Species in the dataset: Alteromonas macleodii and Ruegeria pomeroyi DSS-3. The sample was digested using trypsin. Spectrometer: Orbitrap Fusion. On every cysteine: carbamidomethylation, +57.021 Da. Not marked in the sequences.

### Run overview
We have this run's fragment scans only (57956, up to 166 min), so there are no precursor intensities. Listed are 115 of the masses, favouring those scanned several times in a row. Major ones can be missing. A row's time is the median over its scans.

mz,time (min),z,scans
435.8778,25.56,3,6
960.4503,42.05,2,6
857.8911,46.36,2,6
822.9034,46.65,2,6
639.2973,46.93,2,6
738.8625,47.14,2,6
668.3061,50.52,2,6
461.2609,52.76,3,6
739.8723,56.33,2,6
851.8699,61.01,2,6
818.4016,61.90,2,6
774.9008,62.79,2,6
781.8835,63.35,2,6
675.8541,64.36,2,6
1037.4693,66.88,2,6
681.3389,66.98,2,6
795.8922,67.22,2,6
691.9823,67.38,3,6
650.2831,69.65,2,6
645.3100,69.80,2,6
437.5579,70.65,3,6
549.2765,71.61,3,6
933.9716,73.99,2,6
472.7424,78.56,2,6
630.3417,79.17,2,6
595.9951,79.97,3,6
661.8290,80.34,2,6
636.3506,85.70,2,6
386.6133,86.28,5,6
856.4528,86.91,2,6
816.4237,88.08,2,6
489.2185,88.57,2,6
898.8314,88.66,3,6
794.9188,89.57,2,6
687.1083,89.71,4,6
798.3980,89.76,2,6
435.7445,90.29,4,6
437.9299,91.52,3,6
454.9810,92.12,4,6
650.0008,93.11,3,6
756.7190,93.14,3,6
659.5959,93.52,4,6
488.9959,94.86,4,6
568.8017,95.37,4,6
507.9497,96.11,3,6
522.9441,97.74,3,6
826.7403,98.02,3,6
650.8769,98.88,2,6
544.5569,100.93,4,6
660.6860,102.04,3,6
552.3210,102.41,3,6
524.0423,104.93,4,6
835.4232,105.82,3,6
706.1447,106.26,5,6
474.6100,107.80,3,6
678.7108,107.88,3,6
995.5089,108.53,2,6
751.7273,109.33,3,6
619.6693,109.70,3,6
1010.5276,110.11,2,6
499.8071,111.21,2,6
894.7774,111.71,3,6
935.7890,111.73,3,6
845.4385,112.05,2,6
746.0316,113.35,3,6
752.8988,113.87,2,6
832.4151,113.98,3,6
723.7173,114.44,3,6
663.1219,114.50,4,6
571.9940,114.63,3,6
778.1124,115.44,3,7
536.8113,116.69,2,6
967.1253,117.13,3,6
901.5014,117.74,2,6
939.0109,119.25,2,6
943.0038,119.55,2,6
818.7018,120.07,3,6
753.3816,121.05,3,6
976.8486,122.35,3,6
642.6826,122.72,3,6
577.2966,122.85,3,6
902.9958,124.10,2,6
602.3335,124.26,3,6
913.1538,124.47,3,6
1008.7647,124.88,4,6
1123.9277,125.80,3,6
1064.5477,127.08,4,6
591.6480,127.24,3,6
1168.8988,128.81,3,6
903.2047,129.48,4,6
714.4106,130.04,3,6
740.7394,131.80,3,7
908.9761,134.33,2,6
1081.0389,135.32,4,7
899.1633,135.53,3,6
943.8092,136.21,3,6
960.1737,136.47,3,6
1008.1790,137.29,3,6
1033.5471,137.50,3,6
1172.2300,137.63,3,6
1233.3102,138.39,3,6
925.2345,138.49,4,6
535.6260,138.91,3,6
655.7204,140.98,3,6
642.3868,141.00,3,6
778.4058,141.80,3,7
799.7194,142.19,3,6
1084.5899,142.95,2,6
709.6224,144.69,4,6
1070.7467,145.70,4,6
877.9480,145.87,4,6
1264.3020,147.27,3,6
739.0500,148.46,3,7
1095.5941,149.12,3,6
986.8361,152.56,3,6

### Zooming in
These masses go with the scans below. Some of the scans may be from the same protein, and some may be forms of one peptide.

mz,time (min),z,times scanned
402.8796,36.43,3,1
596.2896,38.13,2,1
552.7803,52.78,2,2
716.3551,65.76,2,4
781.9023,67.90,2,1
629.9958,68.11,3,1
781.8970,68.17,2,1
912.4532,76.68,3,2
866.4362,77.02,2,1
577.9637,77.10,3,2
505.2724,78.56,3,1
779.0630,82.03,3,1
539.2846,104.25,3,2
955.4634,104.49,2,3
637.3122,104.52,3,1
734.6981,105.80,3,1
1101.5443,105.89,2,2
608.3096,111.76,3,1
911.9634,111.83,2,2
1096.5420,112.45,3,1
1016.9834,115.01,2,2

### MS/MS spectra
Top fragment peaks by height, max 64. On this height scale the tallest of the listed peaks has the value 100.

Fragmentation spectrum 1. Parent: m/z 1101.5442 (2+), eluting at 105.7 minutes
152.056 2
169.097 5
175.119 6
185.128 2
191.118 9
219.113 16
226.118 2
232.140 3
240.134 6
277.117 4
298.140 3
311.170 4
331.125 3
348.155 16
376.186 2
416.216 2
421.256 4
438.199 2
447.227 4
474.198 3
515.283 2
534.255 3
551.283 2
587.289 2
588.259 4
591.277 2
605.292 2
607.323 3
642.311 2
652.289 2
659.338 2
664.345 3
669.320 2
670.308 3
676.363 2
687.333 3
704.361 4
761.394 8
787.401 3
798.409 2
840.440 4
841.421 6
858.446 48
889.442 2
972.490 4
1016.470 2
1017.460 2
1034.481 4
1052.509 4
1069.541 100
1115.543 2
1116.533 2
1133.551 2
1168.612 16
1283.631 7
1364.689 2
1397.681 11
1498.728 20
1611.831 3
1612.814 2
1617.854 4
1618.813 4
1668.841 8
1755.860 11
Ranked matches:
#1 AFEVSGLTNDVPNPPGGEFVR	99%
Protein: Amidohydrolase domain protein (SPOA0316, Q5LKR5)
Annotation: [(175.119, "y1+"), (191.118, "a2+"), (219.113, "b2+"), (277.117, "FE internal"), (311.170, "VPN internal"), (331.125, "TND internal"), (348.155, "b3+"), (376.186, "FEV internal"), (421.256, "y3+"), (438.199, "PPGGE internal"), (447.227, "b4+"), (534.255, "b5+"), (591.277, "b6+"), (607.323, "y5+"), (664.345, "y6+"), (676.363, "a7+"), (704.361, "b7+"), (761.394, "y7+"), (787.401, "b8-H2O+"), (840.440, "y8-H2O+"), (841.421, "y8-NH3+"), (858.446, "y8+"), (972.490, "y9+"), (1016.470, "b10-H2O+"), (1017.460, "b10-NH3+"), (1034.481, "b10+"), (1052.509, "y10-NH3+"), (1069.541, "y10+"), (1115.543, "b11-H2O+"), (1133.551, "b11+"), (1168.612, "y11+"), (1283.631, "y12+"), (1397.681, "y13+"), (1498.728, "y14+"), (1668.841, "y16+"), (1755.860, "y17+")]

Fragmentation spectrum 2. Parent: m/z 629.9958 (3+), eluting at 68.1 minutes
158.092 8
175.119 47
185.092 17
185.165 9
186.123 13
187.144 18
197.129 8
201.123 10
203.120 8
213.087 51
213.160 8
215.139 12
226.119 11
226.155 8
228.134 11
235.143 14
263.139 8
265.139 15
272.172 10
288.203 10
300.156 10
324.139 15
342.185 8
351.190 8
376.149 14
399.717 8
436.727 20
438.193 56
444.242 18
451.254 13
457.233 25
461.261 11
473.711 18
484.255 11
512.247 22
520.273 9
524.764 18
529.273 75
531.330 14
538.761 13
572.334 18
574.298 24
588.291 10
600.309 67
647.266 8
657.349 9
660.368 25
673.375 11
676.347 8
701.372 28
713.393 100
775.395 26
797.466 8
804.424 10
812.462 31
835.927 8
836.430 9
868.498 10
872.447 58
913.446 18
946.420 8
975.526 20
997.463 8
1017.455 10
Ranked matches:
#1 RTWKEPDYVLAPQER	99%
Protein: Amidohydrolase domain protein (SPOA0316, Q5LKR5)
Annotation: [(158.092, "y1-NH3+"), (175.119, "y1+"), (185.092, "PD-CO internal"), (185.165, "VL-CO internal"), (213.087, "PD internal"), (213.160, "VL internal"), (226.119, "PQ internal"), (235.143, "YV-CO internal"), (263.139, "YV internal"), (265.139, "y4++"), (342.185, "b5-H2O++"), (351.190, "b5++"), (376.149, "PDY internal"), (399.717, "b6++"), (457.233, "b7++"), (512.247, "y4-NH3+"), (529.273, "y4+"), (538.761, "b8++"), (572.334, "b4+"), (588.291, "b9++"), (600.309, "y5+"), (673.375, "a5+"), (701.372, "b5+"), (713.393, "y6+"), (812.462, "y7+"), (913.446, "b7+"), (975.526, "y8+")]

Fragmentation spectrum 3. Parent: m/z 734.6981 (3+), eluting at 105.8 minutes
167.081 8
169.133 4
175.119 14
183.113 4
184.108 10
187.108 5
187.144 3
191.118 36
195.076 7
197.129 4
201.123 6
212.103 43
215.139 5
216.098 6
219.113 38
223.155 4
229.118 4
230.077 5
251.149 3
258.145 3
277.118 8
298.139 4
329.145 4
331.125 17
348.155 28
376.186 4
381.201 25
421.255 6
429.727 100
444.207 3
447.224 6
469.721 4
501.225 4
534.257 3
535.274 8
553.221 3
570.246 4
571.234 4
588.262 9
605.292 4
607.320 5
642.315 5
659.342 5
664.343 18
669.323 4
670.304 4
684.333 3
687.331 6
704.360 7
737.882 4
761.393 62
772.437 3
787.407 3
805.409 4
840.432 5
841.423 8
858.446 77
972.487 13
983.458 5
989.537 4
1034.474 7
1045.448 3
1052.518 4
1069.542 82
The same neutral mass as scan 1, in a different charge state and at about the same time. Recurring here: that scan's y1+, y3+, y5+, y6+, y7+, y8+, y9+ and y10+.
Ranked matches:
#1 AFEVSGLTNDVPNPPGGEFVR	99%
Protein: Amidohydrolase domain protein (SPOA0316, Q5LKR5)
Annotation: [(169.133, "VP-CO internal"), (175.119, "y1+"), (184.108, "PN-CO internal"), (187.108, "VS internal"), (187.144, "LT-CO internal"), (191.118, "a2+"), (197.129, "VP internal"), (201.123, "EV-CO internal"), (212.103, "PN internal"), (215.139, "LT internal"), (216.098, "TN internal"), (219.113, "b2+"), (229.118, "EV internal"), (230.077, "ND internal"), (258.145, "SGL internal"), (277.118, "FE internal"), (329.145, "NDV internal"), (331.125, "TND internal"), (348.155, "b3+"), (376.186, "FEV internal"), (381.201, "y7++"), (421.255, "y3+"), (429.727, "y8++"), (444.207, "LTND internal"), (447.224, "b4+"), (534.257, "b5+"), (535.274, "y10++"), (607.320, "y5+"), (642.315, "y12++"), (664.343, "y6+"), (704.360, "b7+"), (761.393, "y7+"), (805.409, "b8+"), (840.432, "y8-H2O+"), (841.423, "y8-NH3+"), (858.446, "y8+"), (972.487, "y9+"), (1034.474, "b10+"), (1052.518, "y10-NH3+"), (1069.542, "y10+")]

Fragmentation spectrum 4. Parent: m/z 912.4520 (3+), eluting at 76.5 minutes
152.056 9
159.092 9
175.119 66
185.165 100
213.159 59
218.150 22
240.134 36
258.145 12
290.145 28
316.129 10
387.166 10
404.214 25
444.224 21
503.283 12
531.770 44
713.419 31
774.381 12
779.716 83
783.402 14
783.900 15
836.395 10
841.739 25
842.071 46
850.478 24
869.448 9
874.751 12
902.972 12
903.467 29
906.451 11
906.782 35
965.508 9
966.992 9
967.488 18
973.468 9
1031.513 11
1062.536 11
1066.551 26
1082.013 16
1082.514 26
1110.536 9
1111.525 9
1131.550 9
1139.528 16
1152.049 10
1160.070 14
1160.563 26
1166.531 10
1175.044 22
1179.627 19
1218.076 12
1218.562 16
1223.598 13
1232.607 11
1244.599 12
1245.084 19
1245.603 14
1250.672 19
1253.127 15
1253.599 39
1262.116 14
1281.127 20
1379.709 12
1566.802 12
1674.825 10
Ranked matches:
#1 LVADGSNQGFTGLQREPYLNREDR	60%
Protein: Amidohydrolase domain protein (SPOA0316, Q5LKR5), if the peptide is right
Annotation: [(175.119, "y1+"), (185.165, "a2+"), (213.159, "b2+"), (290.145, "y2+"), (531.770, "y8++"), (841.739, "y22+++"), (842.071, "y22+++ M+1"), (906.451, "p-H2O+++"), (906.782, "p-NH3+++"), (966.992, "y16-H2O++"), (967.488, "b18++"), (1031.513, "y17-NH3++"), (1062.536, "y8+"), (1131.550, "y19-H2O++"), (1160.070, "y20-H2O++"), (1160.563, "y20-NH3++"), (1218.076, "y21-NH3++"), (1223.598, "b22++"), (1253.599, "y22-NH3++"), (1262.116, "y22++"), (1281.127, "b23++")]
Probable co-eluting peptide: EKWEALTDHPLVGEAK [z=2] - y2+ 218.150, b2+ 258.145, y4+ 404.214, b3+ 444.224, y5+ 503.283, y7+ 713.419, y8+ 850.478, y9+ 965.508, b8+ 973.468, y10+ 1066.551, y12+ 1250.672, y13+ 1379.709

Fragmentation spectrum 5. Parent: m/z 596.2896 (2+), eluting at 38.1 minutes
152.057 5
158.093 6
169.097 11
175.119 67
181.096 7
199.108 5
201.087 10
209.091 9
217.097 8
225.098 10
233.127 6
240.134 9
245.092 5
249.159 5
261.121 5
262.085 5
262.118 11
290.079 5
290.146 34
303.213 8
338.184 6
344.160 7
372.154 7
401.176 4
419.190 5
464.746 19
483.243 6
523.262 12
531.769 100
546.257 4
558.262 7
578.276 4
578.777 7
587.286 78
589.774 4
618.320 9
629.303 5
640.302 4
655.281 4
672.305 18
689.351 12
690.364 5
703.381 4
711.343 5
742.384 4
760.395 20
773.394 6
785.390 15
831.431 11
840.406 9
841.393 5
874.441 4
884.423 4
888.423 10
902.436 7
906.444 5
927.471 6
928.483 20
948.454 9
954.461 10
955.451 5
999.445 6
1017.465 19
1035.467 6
Ranked matches:
#1 EPYLNREDR	98%
Protein: Amidohydrolase domain protein (SPOA0316, Q5LKR5)
Annotation: [(158.093, "y1-NH3+"), (175.119, "y1+"), (199.108, "a2+"), (209.091, "b2-H2O+"), (233.127, "PY-CO internal"), (261.121, "PY internal"), (290.146, "y2+"), (372.154, "b3-H2O+"), (401.176, "y3-H2O+"), (419.190, "y3+"), (483.243, "y7++"), (523.262, "y8-NH3++"), (531.769, "y8++"), (558.262, "y4-NH3+"), (587.286, "p-H2O++"), (672.305, "y5-NH3+"), (773.394, "b6+"), (785.390, "y6-NH3+"), (874.441, "a7+"), (884.423, "b7-H2O+"), (902.436, "b7+"), (948.454, "y7-NH3+"), (999.445, "b8-H2O+"), (1017.465, "b8+")]
Probable co-eluting peptide: FNPAAAGEEKR [z=2] - b2+ 262.118, y2+ 303.213, y5+ 618.320, b7+ 629.303, y7+ 760.395, y8+ 831.431, y9+ 928.483

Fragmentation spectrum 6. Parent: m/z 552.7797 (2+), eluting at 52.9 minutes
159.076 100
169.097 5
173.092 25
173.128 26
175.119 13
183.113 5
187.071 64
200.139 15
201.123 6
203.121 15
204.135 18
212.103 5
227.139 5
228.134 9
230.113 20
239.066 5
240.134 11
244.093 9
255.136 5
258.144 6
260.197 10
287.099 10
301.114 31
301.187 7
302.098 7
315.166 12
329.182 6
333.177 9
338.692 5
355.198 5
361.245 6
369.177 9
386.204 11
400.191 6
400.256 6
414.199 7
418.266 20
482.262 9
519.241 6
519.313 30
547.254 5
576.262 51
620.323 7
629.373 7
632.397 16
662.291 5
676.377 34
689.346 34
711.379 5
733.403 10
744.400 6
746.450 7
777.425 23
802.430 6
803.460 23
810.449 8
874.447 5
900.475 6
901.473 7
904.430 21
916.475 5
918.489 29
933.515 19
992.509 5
Ranked matches:
#1 DADGNLTGTIK	99%
Protein: Amidohydrolase domain protein (SPOA0316, Q5LKR5)
Annotation: [(159.076, "a2+"), (187.071, "b2+"), (244.093, "ADG internal"), (260.197, "y2+"), (287.099, "DGN internal"), (302.098, "b3+"), (329.182, "NLT internal"), (361.245, "y3+"), (386.204, "GNLT internal"), (400.256, "y4-H2O+"), (418.266, "y4+"), (519.313, "y5+"), (632.397, "y6+"), (803.460, "y8+"), (900.475, "y9-H2O+"), (918.489, "y9+")]

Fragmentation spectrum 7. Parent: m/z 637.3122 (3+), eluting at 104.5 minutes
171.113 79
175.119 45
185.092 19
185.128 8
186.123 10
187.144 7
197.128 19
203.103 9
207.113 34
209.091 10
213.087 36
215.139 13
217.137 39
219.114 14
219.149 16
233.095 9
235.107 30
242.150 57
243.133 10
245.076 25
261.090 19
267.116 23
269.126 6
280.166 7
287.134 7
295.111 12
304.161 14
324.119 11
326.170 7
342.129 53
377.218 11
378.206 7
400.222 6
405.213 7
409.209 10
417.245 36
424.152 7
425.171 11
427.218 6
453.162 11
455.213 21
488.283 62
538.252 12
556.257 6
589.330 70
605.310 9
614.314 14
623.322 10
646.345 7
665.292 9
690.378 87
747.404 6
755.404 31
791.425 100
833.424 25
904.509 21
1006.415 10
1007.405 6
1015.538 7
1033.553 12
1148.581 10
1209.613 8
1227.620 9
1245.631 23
Ranked matches:
#1 GLAYMEPDELTTTALER	99%
Protein: Amidohydrolase domain protein (SPOA0316, Q5LKR5)
Annotation: [(171.113, "b2+"), (175.119, "y1+"), (185.092, "PD-CO internal"), (185.128, "LA internal"), (187.144, "LT-CO internal"), (197.128, "LT-H2O internal"), (203.103, "TT internal"), (207.113, "AY-CO internal"), (213.087, "PD internal"), (215.139, "LT internal"), (233.095, "ME-CO internal"), (235.107, "AY internal"), (242.150, "b3+"), (243.133, "EL internal"), (245.076, "DE internal"), (261.090, "ME internal"), (267.116, "YM-CO internal"), (287.134, "y2-NH3+"), (295.111, "YM internal"), (304.161, "y2+"), (324.119, "EPD-H2O internal"), (342.129, "EPD internal"), (377.218, "a4+"), (400.222, "y3-NH3+"), (405.213, "b4+"), (417.245, "y3+"), (424.152, "YME internal"), (455.213, "PDEL internal"), (488.283, "y4+"), (556.257, "PDELT internal"), (589.330, "y5+"), (614.314, "y11-H2O++"), (623.322, "y11++"), (665.292, "b6+"), (690.378, "y6+"), (791.425, "y7+"), (904.509, "y8+"), (1006.415, "b9+"), (1015.538, "y9-H2O+"), (1033.553, "y9+"), (1148.581, "y10+"), (1227.620, "y11-H2O+"), (1245.631, "y11+")]

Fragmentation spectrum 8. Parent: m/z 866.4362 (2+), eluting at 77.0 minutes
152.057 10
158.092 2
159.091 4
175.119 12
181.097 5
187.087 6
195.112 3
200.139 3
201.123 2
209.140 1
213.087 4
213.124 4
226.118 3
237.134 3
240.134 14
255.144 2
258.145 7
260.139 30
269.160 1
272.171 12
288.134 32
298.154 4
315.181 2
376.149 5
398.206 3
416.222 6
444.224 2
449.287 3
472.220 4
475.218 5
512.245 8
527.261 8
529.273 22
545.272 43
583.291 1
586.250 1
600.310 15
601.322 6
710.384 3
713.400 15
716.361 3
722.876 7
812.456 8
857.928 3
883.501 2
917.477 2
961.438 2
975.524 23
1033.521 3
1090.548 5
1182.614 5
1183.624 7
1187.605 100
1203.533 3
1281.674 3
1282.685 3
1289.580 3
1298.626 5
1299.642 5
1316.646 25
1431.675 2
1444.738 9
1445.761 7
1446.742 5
Against scan 2, this peptide measures about 156.11 Da lighter. Shared peaks include scan 2's y1+, y4+, y5+, y6+, y7+ and y8+. Moved by the same mass: that scan's b5+ to 545.272 (b4+ here).
Ranked matches:
#1 TWKEPDYVLAPQER	99%
Protein: Amidohydrolase domain protein (SPOA0316, Q5LKR5)
Annotation: [(158.092, "y1-NH3+"), (159.091, "imm W"), (175.119, "y1+"), (213.087, "PD internal"), (226.118, "PQ internal"), (240.134, "KE-H2O internal"), (258.145, "KE internal"), (260.139, "a2+"), (288.134, "b2+"), (315.181, "WK internal"), (376.149, "PDY internal"), (444.224, "WKE internal"), (475.218, "PDYV internal"), (512.245, "y4-NH3+"), (527.261, "b4-H2O+"), (529.273, "y4+"), (545.272, "b4+"), (600.310, "y5+"), (713.400, "y6+"), (722.876, "y12++"), (812.456, "y7+"), (857.928, "p-NH3++"), (975.524, "y8+"), (1090.548, "y9+"), (1187.605, "y10+"), (1298.626, "y11-H2O+"), (1316.646, "y11+"), (1444.738, "y12+")]

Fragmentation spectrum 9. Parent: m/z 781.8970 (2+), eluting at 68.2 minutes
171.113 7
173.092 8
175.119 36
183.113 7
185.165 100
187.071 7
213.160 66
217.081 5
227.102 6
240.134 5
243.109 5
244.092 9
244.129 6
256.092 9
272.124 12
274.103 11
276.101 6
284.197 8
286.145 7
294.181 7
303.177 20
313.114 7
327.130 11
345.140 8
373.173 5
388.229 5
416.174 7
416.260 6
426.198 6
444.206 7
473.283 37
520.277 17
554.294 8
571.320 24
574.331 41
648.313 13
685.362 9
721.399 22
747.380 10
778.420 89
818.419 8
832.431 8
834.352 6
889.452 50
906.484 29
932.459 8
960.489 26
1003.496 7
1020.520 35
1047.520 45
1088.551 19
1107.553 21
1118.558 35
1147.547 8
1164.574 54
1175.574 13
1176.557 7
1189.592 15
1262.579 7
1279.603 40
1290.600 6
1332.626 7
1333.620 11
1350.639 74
Ranked matches:
#1 LVADGSNQGFTGLQR	99%
Protein: Amidohydrolase domain protein (SPOA0316, Q5LKR5)
Annotation: [(171.113, "VA internal"), (175.119, "y1+"), (185.165, "a2+"), (187.071, "AD internal"), (213.160, "b2+"), (243.109, "NQ internal"), (244.092, "ADG internal"), (284.197, "b3+"), (303.177, "y2+"), (416.260, "y3+"), (473.283, "y4+"), (574.331, "y5+"), (721.399, "y6+"), (778.420, "y7+"), (889.452, "y8-NH3+"), (906.484, "y8+"), (1003.496, "y9-NH3+"), (1020.520, "y9+"), (1107.553, "y10+"), (1147.547, "b12+"), (1164.574, "y11+"), (1262.579, "y12-NH3+"), (1279.603, "y12+"), (1332.626, "y13-H2O+"), (1333.620, "y13-NH3+"), (1350.639, "y13+")]
Probable co-eluting peptide: VGDTAASAGFNPGLER [z=2] - b3+ 272.124, b4+ 373.173, b5+ 444.206, y5+ 571.320, y6+ 685.362, y7+ 832.431, y9+ 960.489, y10+ 1047.520, y11+ 1118.558, y12+ 1189.592

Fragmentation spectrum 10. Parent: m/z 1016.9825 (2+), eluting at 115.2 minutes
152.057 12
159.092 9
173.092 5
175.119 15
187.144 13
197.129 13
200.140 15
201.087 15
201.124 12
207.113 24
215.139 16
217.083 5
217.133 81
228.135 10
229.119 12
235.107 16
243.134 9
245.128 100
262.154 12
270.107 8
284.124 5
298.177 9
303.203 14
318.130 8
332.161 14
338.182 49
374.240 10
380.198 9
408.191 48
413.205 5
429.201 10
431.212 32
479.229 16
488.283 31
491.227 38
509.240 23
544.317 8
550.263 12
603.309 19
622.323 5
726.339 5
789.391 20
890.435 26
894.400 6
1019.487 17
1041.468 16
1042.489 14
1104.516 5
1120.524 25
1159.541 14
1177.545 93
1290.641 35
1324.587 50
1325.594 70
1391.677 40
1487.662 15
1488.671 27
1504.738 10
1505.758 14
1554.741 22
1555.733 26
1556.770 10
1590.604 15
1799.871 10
Ranked matches:
#1 AYPFYTLGTETWDNAGVK	99%
Protein: Amidohydrolase domain protein (SPOA0316, Q5LKR5)
Annotation: [(159.092, "imm W"), (207.113, "a2+"), (228.135, "AGV internal"), (235.107, "b2+"), (303.203, "y3+"), (332.161, "b3+"), (374.240, "y4+"), (408.191, "YPF internal"), (479.229, "b4+"), (488.283, "y5+"), (509.240, "PFYT internal"), (603.309, "y6+"), (622.323, "PFYTL internal"), (789.391, "y7+"), (890.435, "y8+"), (1019.487, "y9+"), (1120.524, "y10+"), (1159.541, "y11-H2O+"), (1177.545, "y11+"), (1290.641, "y12+"), (1391.677, "y13+"), (1554.741, "y14+"), (1555.733, "y14+ M+1")]
Probable co-eluting peptide: LTTDIYPADFGWTPDYR [z=2] - y1+ 175.119, b2+ 215.139, y2+ 338.182, b4+ 431.212, y4+ 550.263, y11+ 1324.587, y12+ 1487.662

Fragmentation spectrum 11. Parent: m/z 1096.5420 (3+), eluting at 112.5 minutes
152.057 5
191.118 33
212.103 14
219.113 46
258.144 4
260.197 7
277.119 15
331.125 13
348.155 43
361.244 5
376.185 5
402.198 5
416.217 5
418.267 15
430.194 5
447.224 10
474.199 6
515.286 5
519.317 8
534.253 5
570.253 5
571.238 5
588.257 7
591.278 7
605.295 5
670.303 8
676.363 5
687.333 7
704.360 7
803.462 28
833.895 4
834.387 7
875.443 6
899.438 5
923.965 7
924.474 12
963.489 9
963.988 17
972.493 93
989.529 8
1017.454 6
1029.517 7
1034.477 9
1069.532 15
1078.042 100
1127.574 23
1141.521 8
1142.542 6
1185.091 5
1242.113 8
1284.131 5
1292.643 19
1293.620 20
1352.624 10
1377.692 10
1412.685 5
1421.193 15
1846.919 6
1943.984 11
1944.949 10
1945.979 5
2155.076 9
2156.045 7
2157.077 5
Compared with scan 1, this peptide measures about 1085.53 Da heavier. The peaks in common include scan 1's b2+, b3+, b4+, b5+, b6+, b7+ and b10+. Shifted by that mass: that scan's y7+ to 1846.919 (y18+ here), y8+ to 1943.984 (y19+ here), y10+ to 2155.076 (y21+ here).
Ranked matches:
#1 AFEVSGLTNDVPNPPGGEFVRDADGNLTGTIK	99%
Protein: Amidohydrolase domain protein (SPOA0316, Q5LKR5)
Annotation: [(191.118, "a2+"), (212.103, "PN internal"), (219.113, "b2+"), (258.144, "SGL internal"), (260.197, "y2+"), (277.119, "FE internal"), (331.125, "TND internal"), (348.155, "b3+"), (361.244, "y3+"), (376.185, "FEV internal"), (418.267, "y4+"), (430.194, "TNDV internal"), (447.224, "b4+"), (519.317, "y5+"), (534.253, "b5+"), (591.278, "b6+"), (676.363, "a7+"), (704.360, "b7+"), (803.462, "y8+"), (875.443, "y17++"), (923.965, "y18++"), (924.474, "y18++ M+1"), (963.489, "y19-H2O++"), (963.988, "y19-NH3++"), (972.493, "y19++"), (989.529, "y10+"), (1017.454, "b10-NH3+"), (1029.517, "y20++"), (1034.477, "b10+"), (1069.532, "y21-NH3++"), (1078.042, "y21++"), (1127.574, "y22++"), (1185.091, "y23++"), (1242.113, "y24++"), (1284.131, "y25-NH3++"), (1292.643, "y25++"), (1377.692, "y27++"), (1412.685, "y28-NH3++"), (1421.193, "y28++"), (1846.919, "y18+"), (1943.984, "y19+"), (2155.076, "y21+")]

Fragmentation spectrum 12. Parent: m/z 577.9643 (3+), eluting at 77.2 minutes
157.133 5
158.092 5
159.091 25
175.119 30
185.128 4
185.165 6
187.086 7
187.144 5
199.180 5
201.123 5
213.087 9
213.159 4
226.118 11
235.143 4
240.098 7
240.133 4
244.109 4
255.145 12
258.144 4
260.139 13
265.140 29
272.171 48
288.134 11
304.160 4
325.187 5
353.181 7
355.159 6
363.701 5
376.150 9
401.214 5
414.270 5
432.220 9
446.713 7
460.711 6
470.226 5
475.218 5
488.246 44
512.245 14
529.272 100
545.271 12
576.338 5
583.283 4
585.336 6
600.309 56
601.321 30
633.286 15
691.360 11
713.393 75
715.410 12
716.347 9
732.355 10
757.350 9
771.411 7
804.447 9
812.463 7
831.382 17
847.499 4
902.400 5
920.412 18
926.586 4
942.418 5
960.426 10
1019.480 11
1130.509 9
Same neutral mass as scan 8, in a different charge state and at about the same time. Shared peaks include that scan's b2+, b4+, y1+, y4+, y5+, y6+ and y7+.
Ranked matches:
#1 TWKEPDYVLAPQER	90%
Protein: Amidohydrolase domain protein (SPOA0316, Q5LKR5)
Annotation: [(157.133, "LA-CO internal"), (158.092, "y1-NH3+"), (159.091, "imm W"), (175.119, "y1+"), (185.128, "LA internal"), (185.165, "VL-CO internal"), (213.087, "PD internal"), (213.159, "VL internal"), (226.118, "PQ internal"), (240.133, "KE-H2O internal"), (258.144, "KE internal"), (260.139, "a2+"), (265.140, "y4++"), (288.134, "b2+"), (304.160, "y2+"), (355.159, "PQE internal"), (376.150, "PDY internal"), (432.220, "y3+"), (460.711, "b7++"), (470.226, "KEPD internal"), (475.218, "PDYV internal"), (512.245, "y4-NH3+"), (529.272, "y4+"), (545.271, "b4+"), (583.283, "y5-NH3+"), (600.309, "y5+"), (713.393, "y6+"), (757.350, "b6+"), (812.463, "y7+"), (902.400, "b7-H2O+"), (920.412, "b7+"), (1019.480, "b8+")]
Probable co-eluting peptide: KATINGWEDDLSEPR [z=3] - y2+ 272.171, y3+ 401.214, b4+ 414.270, y4+ 488.246, b6+ 585.336, b7+ 771.411, y7+ 831.382, y8+ 960.426, b10+ 1130.509

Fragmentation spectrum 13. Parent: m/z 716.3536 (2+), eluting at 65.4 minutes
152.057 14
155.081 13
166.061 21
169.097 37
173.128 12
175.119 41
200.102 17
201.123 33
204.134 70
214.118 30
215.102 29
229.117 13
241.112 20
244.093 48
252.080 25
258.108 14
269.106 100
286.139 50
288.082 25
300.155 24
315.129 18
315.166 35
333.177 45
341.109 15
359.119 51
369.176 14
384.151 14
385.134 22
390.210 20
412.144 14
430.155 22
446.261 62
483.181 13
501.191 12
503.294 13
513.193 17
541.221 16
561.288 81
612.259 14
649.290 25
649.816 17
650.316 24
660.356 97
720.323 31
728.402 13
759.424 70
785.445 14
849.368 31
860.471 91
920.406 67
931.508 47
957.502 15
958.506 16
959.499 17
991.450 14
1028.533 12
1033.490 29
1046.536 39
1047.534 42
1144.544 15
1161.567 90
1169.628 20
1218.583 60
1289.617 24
Ranked matches:
#1 AAAGDDATVVDLEGK	99%
Protein: Amidohydrolase domain protein (SPOA0316, Q5LKR5)
Annotation: [(173.128, "TV-CO internal"), (200.102, "AAG internal"), (201.123, "TV internal"), (204.134, "y2+"), (214.118, "b3+"), (229.117, "DL internal"), (244.093, "AGD internal"), (288.082, "GDD internal"), (300.155, "LEG internal"), (315.129, "AAGD internal"), (315.166, "y3-H2O+"), (333.177, "y3+"), (359.119, "AGDD internal"), (446.261, "y4+"), (483.181, "b6-H2O+"), (501.191, "b6+"), (561.288, "y5+"), (660.356, "y6+"), (759.424, "y7+"), (860.471, "y8+"), (931.508, "y9+"), (1028.533, "y10-H2O+"), (1046.536, "y10+"), (1047.534, "y10+ M+1"), (1144.544, "y11-NH3+"), (1161.567, "y11+"), (1218.583, "y12+"), (1289.617, "y13+")]
Probable co-eluting peptide: VDALLAEAGSDNTR [z=2] - y1+ 175.119, b2+ 215.102, b3+ 286.139, y3+ 390.210, y6+ 649.290, y7+ 720.323, y8+ 849.368, y9+ 920.406, y10+ 1033.490

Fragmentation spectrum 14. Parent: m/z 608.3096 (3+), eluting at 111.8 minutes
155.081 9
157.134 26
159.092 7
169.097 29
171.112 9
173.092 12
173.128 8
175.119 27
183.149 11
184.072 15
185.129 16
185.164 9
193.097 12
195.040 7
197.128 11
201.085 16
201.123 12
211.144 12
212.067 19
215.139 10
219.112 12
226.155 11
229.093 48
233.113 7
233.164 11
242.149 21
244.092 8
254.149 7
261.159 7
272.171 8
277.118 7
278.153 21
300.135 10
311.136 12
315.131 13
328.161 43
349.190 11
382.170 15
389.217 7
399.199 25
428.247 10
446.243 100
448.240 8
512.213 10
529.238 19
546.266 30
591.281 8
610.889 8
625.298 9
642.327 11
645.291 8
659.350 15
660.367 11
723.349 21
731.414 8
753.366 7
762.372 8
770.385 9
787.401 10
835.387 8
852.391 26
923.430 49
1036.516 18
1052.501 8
Ranked matches:
#1 NNVAFLQIAENYPAMK	99%
Protein: Amidohydrolase domain protein (SPOA0316, Q5LKR5)
Annotation: [(157.134, "IA-CO internal"), (169.097, "PA internal"), (171.112, "VA internal"), (173.092, "AE-CO internal"), (185.129, "IA internal"), (201.085, "AE internal"), (212.067, "b2-NH3+"), (219.112, "AF internal"), (229.093, "b2+"), (233.164, "FL-CO internal"), (242.149, "LQ internal"), (244.092, "EN internal"), (261.159, "FL internal"), (278.153, "y2+"), (300.135, "PAM internal"), (311.136, "b3-NH3+"), (315.131, "AEN internal"), (328.161, "b3+"), (349.190, "y3+"), (382.170, "b4-NH3+"), (389.217, "FLQ internal"), (399.199, "b4+"), (446.243, "y4+"), (529.238, "b5-NH3+"), (546.266, "b5+"), (642.327, "b6-NH3+"), (659.350, "b6+"), (723.349, "y6+"), (770.385, "b7-NH3+"), (852.391, "y7+"), (923.430, "y8+"), (1036.516, "y9+")]

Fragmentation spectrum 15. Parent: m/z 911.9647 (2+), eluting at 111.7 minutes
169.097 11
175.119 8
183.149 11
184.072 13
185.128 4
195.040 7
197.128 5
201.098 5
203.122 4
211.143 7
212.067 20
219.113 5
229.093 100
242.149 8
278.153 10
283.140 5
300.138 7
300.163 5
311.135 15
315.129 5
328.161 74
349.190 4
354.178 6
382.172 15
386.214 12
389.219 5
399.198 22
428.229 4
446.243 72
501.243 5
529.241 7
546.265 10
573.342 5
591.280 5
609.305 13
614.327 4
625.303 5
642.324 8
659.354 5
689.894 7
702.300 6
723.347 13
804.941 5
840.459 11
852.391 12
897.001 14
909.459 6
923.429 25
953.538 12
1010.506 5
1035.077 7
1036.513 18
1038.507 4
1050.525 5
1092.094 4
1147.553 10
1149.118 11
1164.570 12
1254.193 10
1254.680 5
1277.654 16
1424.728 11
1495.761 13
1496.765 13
Same neutral mass as scan 14, at another charge and at about the same time. The peaks in common include that scan's b6+, y2+, y3+, y4+, y6+, y7+, y8+ and y9+.
Ranked matches:
#1 NNVAFLQIAENYPAMK	99%
Protein: Amidohydrolase domain protein (SPOA0316, Q5LKR5)
Annotation: [(169.097, "PA internal"), (185.128, "IA internal"), (201.098, "a2+"), (212.067, "b2-NH3+"), (219.113, "AF internal"), (229.093, "b2+"), (242.149, "LQ internal"), (278.153, "y2+"), (300.138, "PAM internal"), (300.163, "a3+"), (311.135, "b3-NH3+"), (315.129, "AEN internal"), (328.161, "b3+"), (349.190, "y3+"), (382.172, "b4-NH3+"), (389.219, "FLQ internal"), (399.198, "b4+"), (428.229, "y4-H2O+"), (446.243, "y4+"), (529.241, "b5-NH3+"), (546.265, "b5+"), (609.305, "y5+"), (642.324, "b6-NH3+"), (659.354, "b6+"), (723.347, "y6+"), (852.391, "y7+"), (923.429, "y8+"), (1036.513, "y9+"), (1147.553, "y10-NH3+"), (1164.570, "y10+"), (1277.654, "y11+"), (1424.728, "y12+"), (1495.761, "y13+"), (1496.765, "y13+ M+1")]

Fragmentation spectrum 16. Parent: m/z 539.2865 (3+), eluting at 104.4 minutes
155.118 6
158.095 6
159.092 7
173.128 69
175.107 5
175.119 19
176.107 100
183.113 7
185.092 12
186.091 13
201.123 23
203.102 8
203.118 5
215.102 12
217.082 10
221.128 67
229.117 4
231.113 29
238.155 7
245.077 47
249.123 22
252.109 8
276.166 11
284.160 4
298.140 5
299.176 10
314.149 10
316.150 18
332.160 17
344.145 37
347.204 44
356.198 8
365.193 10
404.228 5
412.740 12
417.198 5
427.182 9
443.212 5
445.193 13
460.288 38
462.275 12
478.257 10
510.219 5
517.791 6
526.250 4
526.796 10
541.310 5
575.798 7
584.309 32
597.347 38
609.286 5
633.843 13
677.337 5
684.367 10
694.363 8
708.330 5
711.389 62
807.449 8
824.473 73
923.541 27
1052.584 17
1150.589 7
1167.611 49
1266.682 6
Ranked matches:
#1 FTTVDEVLNHIATR	99%
Protein: Amidohydrolase domain protein (SPOA0316, Q5LKR5)
Annotation: [(158.095, "y1-NH3+"), (173.128, "TV-CO internal"), (175.107, "TT-CO internal"), (175.119, "y1+"), (183.113, "TV-H2O internal"), (185.092, "TT-H2O internal"), (201.123, "TV internal"), (203.102, "TT internal"), (215.102, "VD internal"), (217.082, "DE-CO internal"), (221.128, "a2+"), (229.117, "EV internal"), (231.113, "b2-H2O+"), (245.077, "DE internal"), (249.123, "b2+"), (252.109, "NH internal"), (276.166, "y2+"), (298.140, "TVD-H2O internal"), (299.176, "y5++"), (316.150, "TVD internal"), (332.160, "b3-H2O+"), (344.145, "VDE internal"), (347.204, "y3+"), (356.198, "y6++"), (365.193, "LNH internal"), (404.228, "y7-NH3++"), (412.740, "y7++"), (417.198, "TTVD internal"), (443.212, "VDEV internal"), (445.193, "TVDE internal"), (460.288, "y4+"), (462.275, "y8++"), (517.791, "y9-H2O++"), (526.796, "y9++"), (575.798, "y10-NH3++"), (584.309, "y10++"), (597.347, "y5+"), (633.843, "y11++"), (684.367, "y12++"), (694.363, "y6-NH3+"), (711.389, "y6+"), (807.449, "y7-NH3+"), (824.473, "y7+"), (923.541, "y8+"), (1052.584, "y9+"), (1150.589, "y10-NH3+"), (1167.611, "y10+"), (1266.682, "y11+")]

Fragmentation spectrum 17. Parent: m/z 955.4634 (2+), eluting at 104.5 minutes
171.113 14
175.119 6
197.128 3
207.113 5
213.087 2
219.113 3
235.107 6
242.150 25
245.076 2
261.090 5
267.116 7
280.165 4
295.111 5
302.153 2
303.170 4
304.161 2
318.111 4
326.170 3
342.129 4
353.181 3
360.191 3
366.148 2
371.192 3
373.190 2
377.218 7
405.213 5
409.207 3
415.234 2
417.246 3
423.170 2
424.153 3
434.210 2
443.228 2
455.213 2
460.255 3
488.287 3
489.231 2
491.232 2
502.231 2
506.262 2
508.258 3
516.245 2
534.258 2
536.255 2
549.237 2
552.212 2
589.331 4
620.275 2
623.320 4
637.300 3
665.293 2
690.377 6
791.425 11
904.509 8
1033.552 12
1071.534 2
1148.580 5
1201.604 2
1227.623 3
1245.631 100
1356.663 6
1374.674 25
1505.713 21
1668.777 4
Same neutral mass as scan 7, in a different charge state and at about the same time. The peaks in common include that scan's y5+, y6+, y7+, y8+, y9+, y10+, y11+ and y11++.
Ranked matches:
#1 GLAYMEPDELTTTALER	99%
Protein: Amidohydrolase domain protein (SPOA0316, Q5LKR5)
Annotation: [(171.113, "b2+"), (175.119, "y1+"), (207.113, "AY-CO internal"), (213.087, "PD internal"), (235.107, "AY internal"), (242.150, "b3+"), (245.076, "DE internal"), (261.090, "ME internal"), (267.116, "YM-CO internal"), (295.111, "YM internal"), (304.161, "y2+"), (342.129, "EPD internal"), (366.148, "AYM internal"), (377.218, "a4+"), (405.213, "b4+"), (417.246, "y3+"), (424.153, "YME internal"), (455.213, "PDEL internal"), (488.287, "y4+"), (508.258, "a5+"), (536.255, "b5+"), (589.331, "y5+"), (623.320, "y11++"), (637.300, "a6+"), (665.293, "b6+"), (690.377, "y6+"), (791.425, "y7+"), (904.509, "y8+"), (1033.552, "y9+"), (1148.580, "y10+"), (1227.623, "y11-H2O+"), (1245.631, "y11+"), (1356.663, "y12-H2O+"), (1374.674, "y12+"), (1505.713, "y13+"), (1668.777, "y14+")]

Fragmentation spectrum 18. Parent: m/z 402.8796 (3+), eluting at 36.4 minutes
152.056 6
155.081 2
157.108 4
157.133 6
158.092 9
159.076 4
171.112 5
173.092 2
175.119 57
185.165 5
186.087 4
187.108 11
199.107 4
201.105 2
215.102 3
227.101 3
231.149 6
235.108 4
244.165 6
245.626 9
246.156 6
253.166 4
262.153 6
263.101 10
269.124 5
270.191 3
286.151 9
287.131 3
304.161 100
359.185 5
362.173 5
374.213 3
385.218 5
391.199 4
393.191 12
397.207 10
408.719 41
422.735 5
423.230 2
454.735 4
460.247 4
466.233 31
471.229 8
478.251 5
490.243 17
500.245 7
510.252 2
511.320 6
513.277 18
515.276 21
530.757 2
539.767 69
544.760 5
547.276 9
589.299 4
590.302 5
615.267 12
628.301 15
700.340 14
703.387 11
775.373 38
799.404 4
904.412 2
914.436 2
Ranked matches:
#1 KFDVAARDER	99%
Protein: Protein NO VEIN C-terminal domain-containing protein (SPO2719, Q5LPX7)
Annotation: [(157.108, "y1-H2O+"), (158.092, "y1-NH3+"), (171.112, "VA internal"), (175.119, "y1+"), (187.108, "DV-CO internal"), (215.102, "DV internal"), (235.108, "FD-CO internal"), (263.101, "FD internal"), (286.151, "y2-H2O+"), (287.131, "y2-NH3+"), (304.161, "y2+"), (359.185, "y6++"), (362.173, "FDV internal"), (391.199, "b3+"), (397.207, "p-NH3+++"), (408.719, "y7++"), (466.233, "y8++"), (530.757, "y9-H2O++"), (539.767, "y9++"), (700.340, "y6-NH3+"), (799.404, "y7-NH3+"), (914.436, "y8-NH3+")]
Probable co-eluting peptide: LRDDDTPMSR [z=3] - y2+ 262.153, b2+ 270.191, b3+ 385.218, y3+ 393.191, y4+ 490.243, b4+ 500.245

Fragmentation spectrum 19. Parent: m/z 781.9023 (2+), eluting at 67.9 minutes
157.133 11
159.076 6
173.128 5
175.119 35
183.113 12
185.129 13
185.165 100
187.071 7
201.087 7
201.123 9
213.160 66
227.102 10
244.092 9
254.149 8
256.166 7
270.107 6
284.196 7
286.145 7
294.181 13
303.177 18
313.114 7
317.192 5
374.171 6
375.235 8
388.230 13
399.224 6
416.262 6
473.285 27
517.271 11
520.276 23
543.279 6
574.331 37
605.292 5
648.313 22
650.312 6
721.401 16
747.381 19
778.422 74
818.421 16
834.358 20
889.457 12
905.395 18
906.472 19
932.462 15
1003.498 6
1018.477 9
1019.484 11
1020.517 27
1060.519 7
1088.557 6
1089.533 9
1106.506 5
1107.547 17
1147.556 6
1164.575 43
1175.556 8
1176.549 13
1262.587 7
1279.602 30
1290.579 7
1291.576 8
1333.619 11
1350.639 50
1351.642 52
Same precursor as scan 9 and at about the same time. Shared peaks include scan 9's y6+, y7+, y8+, y9+, y10+, y11+, y12+ and y13+.
Ranked matches:
#1 LVADGSNQGFTGLQR	99%
Protein: Amidohydrolase domain protein (SPOA0316, Q5LKR5)
Annotation: [(159.076, "TG internal"), (175.119, "y1+"), (185.165, "a2+"), (187.071, "AD internal"), (213.160, "b2+"), (244.092, "ADG internal"), (284.196, "b3+"), (303.177, "y2+"), (399.224, "b4+"), (416.262, "y3+"), (473.285, "y4+"), (543.279, "b6+"), (574.331, "y5+"), (721.401, "y6+"), (778.422, "y7+"), (889.457, "y8-NH3+"), (906.472, "y8+"), (1003.498, "y9-NH3+"), (1020.517, "y9+"), (1089.533, "y10-H2O+"), (1107.547, "y10+"), (1164.575, "y11+"), (1262.587, "y12-NH3+"), (1279.602, "y12+"), (1333.619, "y13-NH3+"), (1350.639, "y13+"), (1351.642, "y13+ M+1")]
Probable co-eluting peptide: AIAESALAGGDDDISR [z=2] - b2+ 185.129, b3+ 256.166, y3+ 375.235, y5+ 605.292, y8+ 834.358, y9+ 905.395, y10+ 1018.477, y12+ 1176.549

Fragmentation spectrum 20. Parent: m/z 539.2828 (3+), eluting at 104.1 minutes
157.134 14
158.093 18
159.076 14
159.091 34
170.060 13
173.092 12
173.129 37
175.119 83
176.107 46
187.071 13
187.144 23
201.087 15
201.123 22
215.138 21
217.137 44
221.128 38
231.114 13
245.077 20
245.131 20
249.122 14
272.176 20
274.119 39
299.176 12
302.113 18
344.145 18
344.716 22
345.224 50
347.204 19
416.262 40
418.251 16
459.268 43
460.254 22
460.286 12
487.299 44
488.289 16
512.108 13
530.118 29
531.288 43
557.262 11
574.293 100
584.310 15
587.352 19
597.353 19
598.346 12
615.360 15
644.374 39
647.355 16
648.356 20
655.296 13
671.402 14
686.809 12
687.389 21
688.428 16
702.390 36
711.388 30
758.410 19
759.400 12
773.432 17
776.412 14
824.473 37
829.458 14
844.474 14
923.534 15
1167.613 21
The same precursor as scan 16 and at about the same time. Shared peaks include that scan's y4+, y5+, y5++, y6+, y7+, y8+, y10+ and y10++.
Ranked matches:
#1 FTTVDEVLNHIATR	90%
Protein: Amidohydrolase domain protein (SPOA0316, Q5LKR5)
Annotation: [(158.093, "y1-NH3+"), (175.119, "y1+"), (221.128, "a2+"), (231.114, "b2-H2O+"), (249.122, "b2+"), (299.176, "y5++"), (344.145, "VDE internal"), (347.204, "y3+"), (460.286, "y4+"), (584.310, "y10++"), (597.353, "y5+"), (711.388, "y6+"), (824.473, "y7+"), (923.534, "y8+"), (1167.613, "y10+")]

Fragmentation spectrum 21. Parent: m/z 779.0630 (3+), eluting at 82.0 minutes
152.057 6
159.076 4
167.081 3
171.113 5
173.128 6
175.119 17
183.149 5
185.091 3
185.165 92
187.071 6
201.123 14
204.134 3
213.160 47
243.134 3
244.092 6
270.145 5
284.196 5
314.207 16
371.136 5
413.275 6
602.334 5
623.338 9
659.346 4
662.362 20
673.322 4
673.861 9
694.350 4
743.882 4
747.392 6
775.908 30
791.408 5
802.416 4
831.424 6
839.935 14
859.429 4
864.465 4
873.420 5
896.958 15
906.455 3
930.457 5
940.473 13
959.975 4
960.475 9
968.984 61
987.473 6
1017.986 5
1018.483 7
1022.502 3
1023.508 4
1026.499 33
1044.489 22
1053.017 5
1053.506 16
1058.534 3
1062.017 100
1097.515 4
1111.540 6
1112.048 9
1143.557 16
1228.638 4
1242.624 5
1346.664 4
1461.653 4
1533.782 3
Compared with scan 19, the neutral mass is about 772.38 Da heavier. The peaks in common include scan 19's b2+, b3+ and y1+.
Ranked matches:
#1 LVADGSNQGFTGLQREPYLNR	99%
Protein: Amidohydrolase domain protein (SPOA0316, Q5LKR5)
Annotation: [(159.076, "TG internal"), (171.113, "VA internal"), (175.119, "y1+"), (185.165, "a2+"), (187.071, "AD internal"), (213.160, "b2+"), (244.092, "ADG internal"), (284.196, "b3+"), (623.338, "y10++"), (662.362, "y5+"), (673.861, "y11++"), (747.392, "y12++"), (775.908, "y13++"), (791.408, "y6+"), (831.424, "y14-NH3++"), (839.935, "y14++"), (896.958, "y15++"), (940.473, "y16++"), (959.975, "y17-H2O++"), (960.475, "y17-NH3++"), (968.984, "y17++"), (1017.986, "y18-NH3++"), (1018.483, "y18-NH3++ M+1"), (1026.499, "y18++"), (1053.017, "y19-H2O++"), (1053.506, "y19-NH3++"), (1058.534, "y8-NH3+"), (1062.017, "y19++"), (1111.540, "y20++"), (1112.048, "y20++ M+1"), (1228.638, "y10-NH3+"), (1533.782, "y13-NH3+")]

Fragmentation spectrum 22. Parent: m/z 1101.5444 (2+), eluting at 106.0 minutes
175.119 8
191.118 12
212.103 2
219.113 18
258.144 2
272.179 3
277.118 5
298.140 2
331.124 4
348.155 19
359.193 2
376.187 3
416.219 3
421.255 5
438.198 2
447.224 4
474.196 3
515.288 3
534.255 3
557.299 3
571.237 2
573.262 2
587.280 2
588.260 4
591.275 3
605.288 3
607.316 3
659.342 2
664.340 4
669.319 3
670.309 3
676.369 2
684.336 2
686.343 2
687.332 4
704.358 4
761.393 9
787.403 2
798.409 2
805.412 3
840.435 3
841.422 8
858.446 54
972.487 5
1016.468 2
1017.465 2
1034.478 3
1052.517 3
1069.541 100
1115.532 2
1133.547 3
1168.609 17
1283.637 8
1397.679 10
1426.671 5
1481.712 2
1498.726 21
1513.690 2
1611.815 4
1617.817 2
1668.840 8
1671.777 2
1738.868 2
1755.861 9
Same precursor as scan 1 and at about the same time. Recurring here: scan 1's y9+, y10+, y11+, y12+, y13+, y14+, y16+ and y17+.
Ranked matches:
#1 AFEVSGLTNDVPNPPGGEFVR	99%
Protein: Amidohydrolase domain protein (SPOA0316, Q5LKR5)
Annotation: [(175.119, "y1+"), (191.118, "a2+"), (212.103, "PN internal"), (219.113, "b2+"), (258.144, "SGL internal"), (277.118, "FE internal"), (331.124, "TND internal"), (348.155, "b3+"), (359.193, "SGLT internal"), (376.187, "FEV internal"), (421.255, "y3+"), (438.198, "PPGGE internal"), (447.224, "b4+"), (534.255, "b5+"), (573.262, "b6-H2O+"), (587.280, "PGGEFV internal"), (591.275, "b6+"), (607.316, "y5+"), (664.340, "y6+"), (676.369, "a7+"), (686.343, "b7-H2O+"), (704.358, "b7+"), (761.393, "y7+"), (787.403, "b8-H2O+"), (805.412, "b8+"), (840.435, "y8-H2O+"), (841.422, "y8-NH3+"), (858.446, "y8+"), (972.487, "y9+"), (1016.468, "b10-H2O+"), (1017.465, "b10-H2O+ M+1"), (1034.478, "b10+"), (1052.517, "y10-NH3+"), (1069.541, "y10+"), (1115.532, "b11-H2O+"), (1133.547, "b11+"), (1168.609, "y11+"), (1283.637, "y12+"), (1397.679, "y13+"), (1481.712, "y14-NH3+"), (1498.726, "y14+"), (1611.815, "y15+"), (1668.840, "y16+"), (1755.861, "y17+")]

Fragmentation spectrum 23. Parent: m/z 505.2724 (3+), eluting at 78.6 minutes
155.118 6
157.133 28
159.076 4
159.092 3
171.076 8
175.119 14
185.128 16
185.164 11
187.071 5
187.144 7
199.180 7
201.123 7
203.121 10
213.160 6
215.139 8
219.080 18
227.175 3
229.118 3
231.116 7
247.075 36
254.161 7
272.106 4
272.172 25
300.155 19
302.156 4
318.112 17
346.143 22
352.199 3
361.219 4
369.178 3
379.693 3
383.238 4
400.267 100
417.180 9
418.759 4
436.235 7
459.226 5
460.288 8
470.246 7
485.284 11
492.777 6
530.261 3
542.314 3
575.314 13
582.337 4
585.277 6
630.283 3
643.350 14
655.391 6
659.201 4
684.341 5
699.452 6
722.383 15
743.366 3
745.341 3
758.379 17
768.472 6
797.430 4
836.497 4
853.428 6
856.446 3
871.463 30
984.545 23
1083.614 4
Ranked matches:
#1 LADMVILDQDPRK	99%
Protein: Amidohydrolase domain protein (SPOA0316, Q5LKR5)
Annotation: [(157.133, "a2+"), (185.128, "b2+"), (185.164, "VI-CO internal"), (187.071, "AD internal"), (199.180, "IL-CO internal"), (201.123, "LD-CO internal"), (203.121, "MV-CO internal"), (213.160, "VI internal"), (219.080, "DM-CO internal"), (227.175, "IL internal"), (229.118, "LD internal"), (231.116, "MV internal"), (247.075, "DM internal"), (254.161, "PR internal"), (300.155, "b3+"), (318.112, "ADM internal"), (346.143, "DMV internal"), (379.693, "y6++"), (383.238, "y3-NH3+"), (400.267, "y3+"), (417.180, "ADMV internal"), (436.235, "y7++"), (459.226, "DMVI internal"), (492.777, "y8++"), (530.261, "b5+"), (542.314, "y9++"), (643.350, "b6+"), (758.379, "y6+"), (871.463, "b8+"), (984.545, "y8+"), (1083.614, "y9+")]
Probable co-eluting peptide: GTMFDVVSR [z=2] - b2+ 159.076, y1+ 175.119, y3+ 361.219, y4+ 460.288, y5+ 575.314, y6+ 722.383, y7+ 853.428

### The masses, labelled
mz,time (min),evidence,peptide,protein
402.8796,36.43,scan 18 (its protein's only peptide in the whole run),KFDVAARDER,Protein NO VEIN C-terminal domain-containing protein (Q5LPX7) (rests on one peptide)
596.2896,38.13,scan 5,EPYLNREDR,Amidohydrolase domain protein (Q5LKR5)
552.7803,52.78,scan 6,DADGNLTGTIK,Amidohydrolase domain protein (Q5LKR5)
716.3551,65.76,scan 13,AAAGDDATVVDLEGK,Amidohydrolase domain protein (Q5LKR5)
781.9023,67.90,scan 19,LVADGSNQGFTGLQR,Amidohydrolase domain protein (Q5LKR5)
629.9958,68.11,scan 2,RTWKEPDYVLAPQER,Amidohydrolase domain protein (Q5LKR5)
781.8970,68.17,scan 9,LVADGSNQGFTGLQR,Amidohydrolase domain protein (Q5LKR5)
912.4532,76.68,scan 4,LVADGSNQGFTGLQREPYLNREDR (uncertain),"Amidohydrolase domain protein (Q5LKR5), if the peptide is right"
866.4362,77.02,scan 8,TWKEPDYVLAPQER,Amidohydrolase domain protein (Q5LKR5)
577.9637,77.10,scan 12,TWKEPDYVLAPQER,Amidohydrolase domain protein (Q5LKR5)
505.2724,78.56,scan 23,LADMVILDQDPRK,Amidohydrolase domain protein (Q5LKR5)
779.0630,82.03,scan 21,LVADGSNQGFTGLQREPYLNR,Amidohydrolase domain protein (Q5LKR5)
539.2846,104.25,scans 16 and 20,FTTVDEVLNHIATR,Amidohydrolase domain protein (Q5LKR5)
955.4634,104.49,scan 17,GLAYMEPDELTTTALER,Amidohydrolase domain protein (Q5LKR5)
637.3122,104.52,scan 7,GLAYMEPDELTTTALER,Amidohydrolase domain protein (Q5LKR5)
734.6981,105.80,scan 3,AFEVSGLTNDVPNPPGGEFVR,Amidohydrolase domain protein (Q5LKR5)
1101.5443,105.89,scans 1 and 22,AFEVSGLTNDVPNPPGGEFVR,Amidohydrolase domain protein (Q5LKR5)
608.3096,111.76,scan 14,NNVAFLQIAENYPAMK,Amidohydrolase domain protein (Q5LKR5)
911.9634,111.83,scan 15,NNVAFLQIAENYPAMK,Amidohydrolase domain protein (Q5LKR5)
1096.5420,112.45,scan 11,AFEVSGLTNDVPNPPGGEFVRDADGNLTGTIK,Amidohydrolase domain protein (Q5LKR5)
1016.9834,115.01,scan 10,AYPFYTLGTETWDNAGVK,Amidohydrolase domain protein (Q5LKR5)

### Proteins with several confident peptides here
- Scans 1, 2, 3, 5, 6, 7, 8, 9, 10, 11, 12, 13, 14, 15, 16, 17, 19, 20, 21, 22 and 23: 14 peptides of Amidohydrolase domain protein (SPOA0316, Q5LKR5). These scans cover residues 54-68, 99-112, 168-215, 271-288, 303-343, 469-483 and 515-527 of its 551 residues. Scan 4 may belong here too.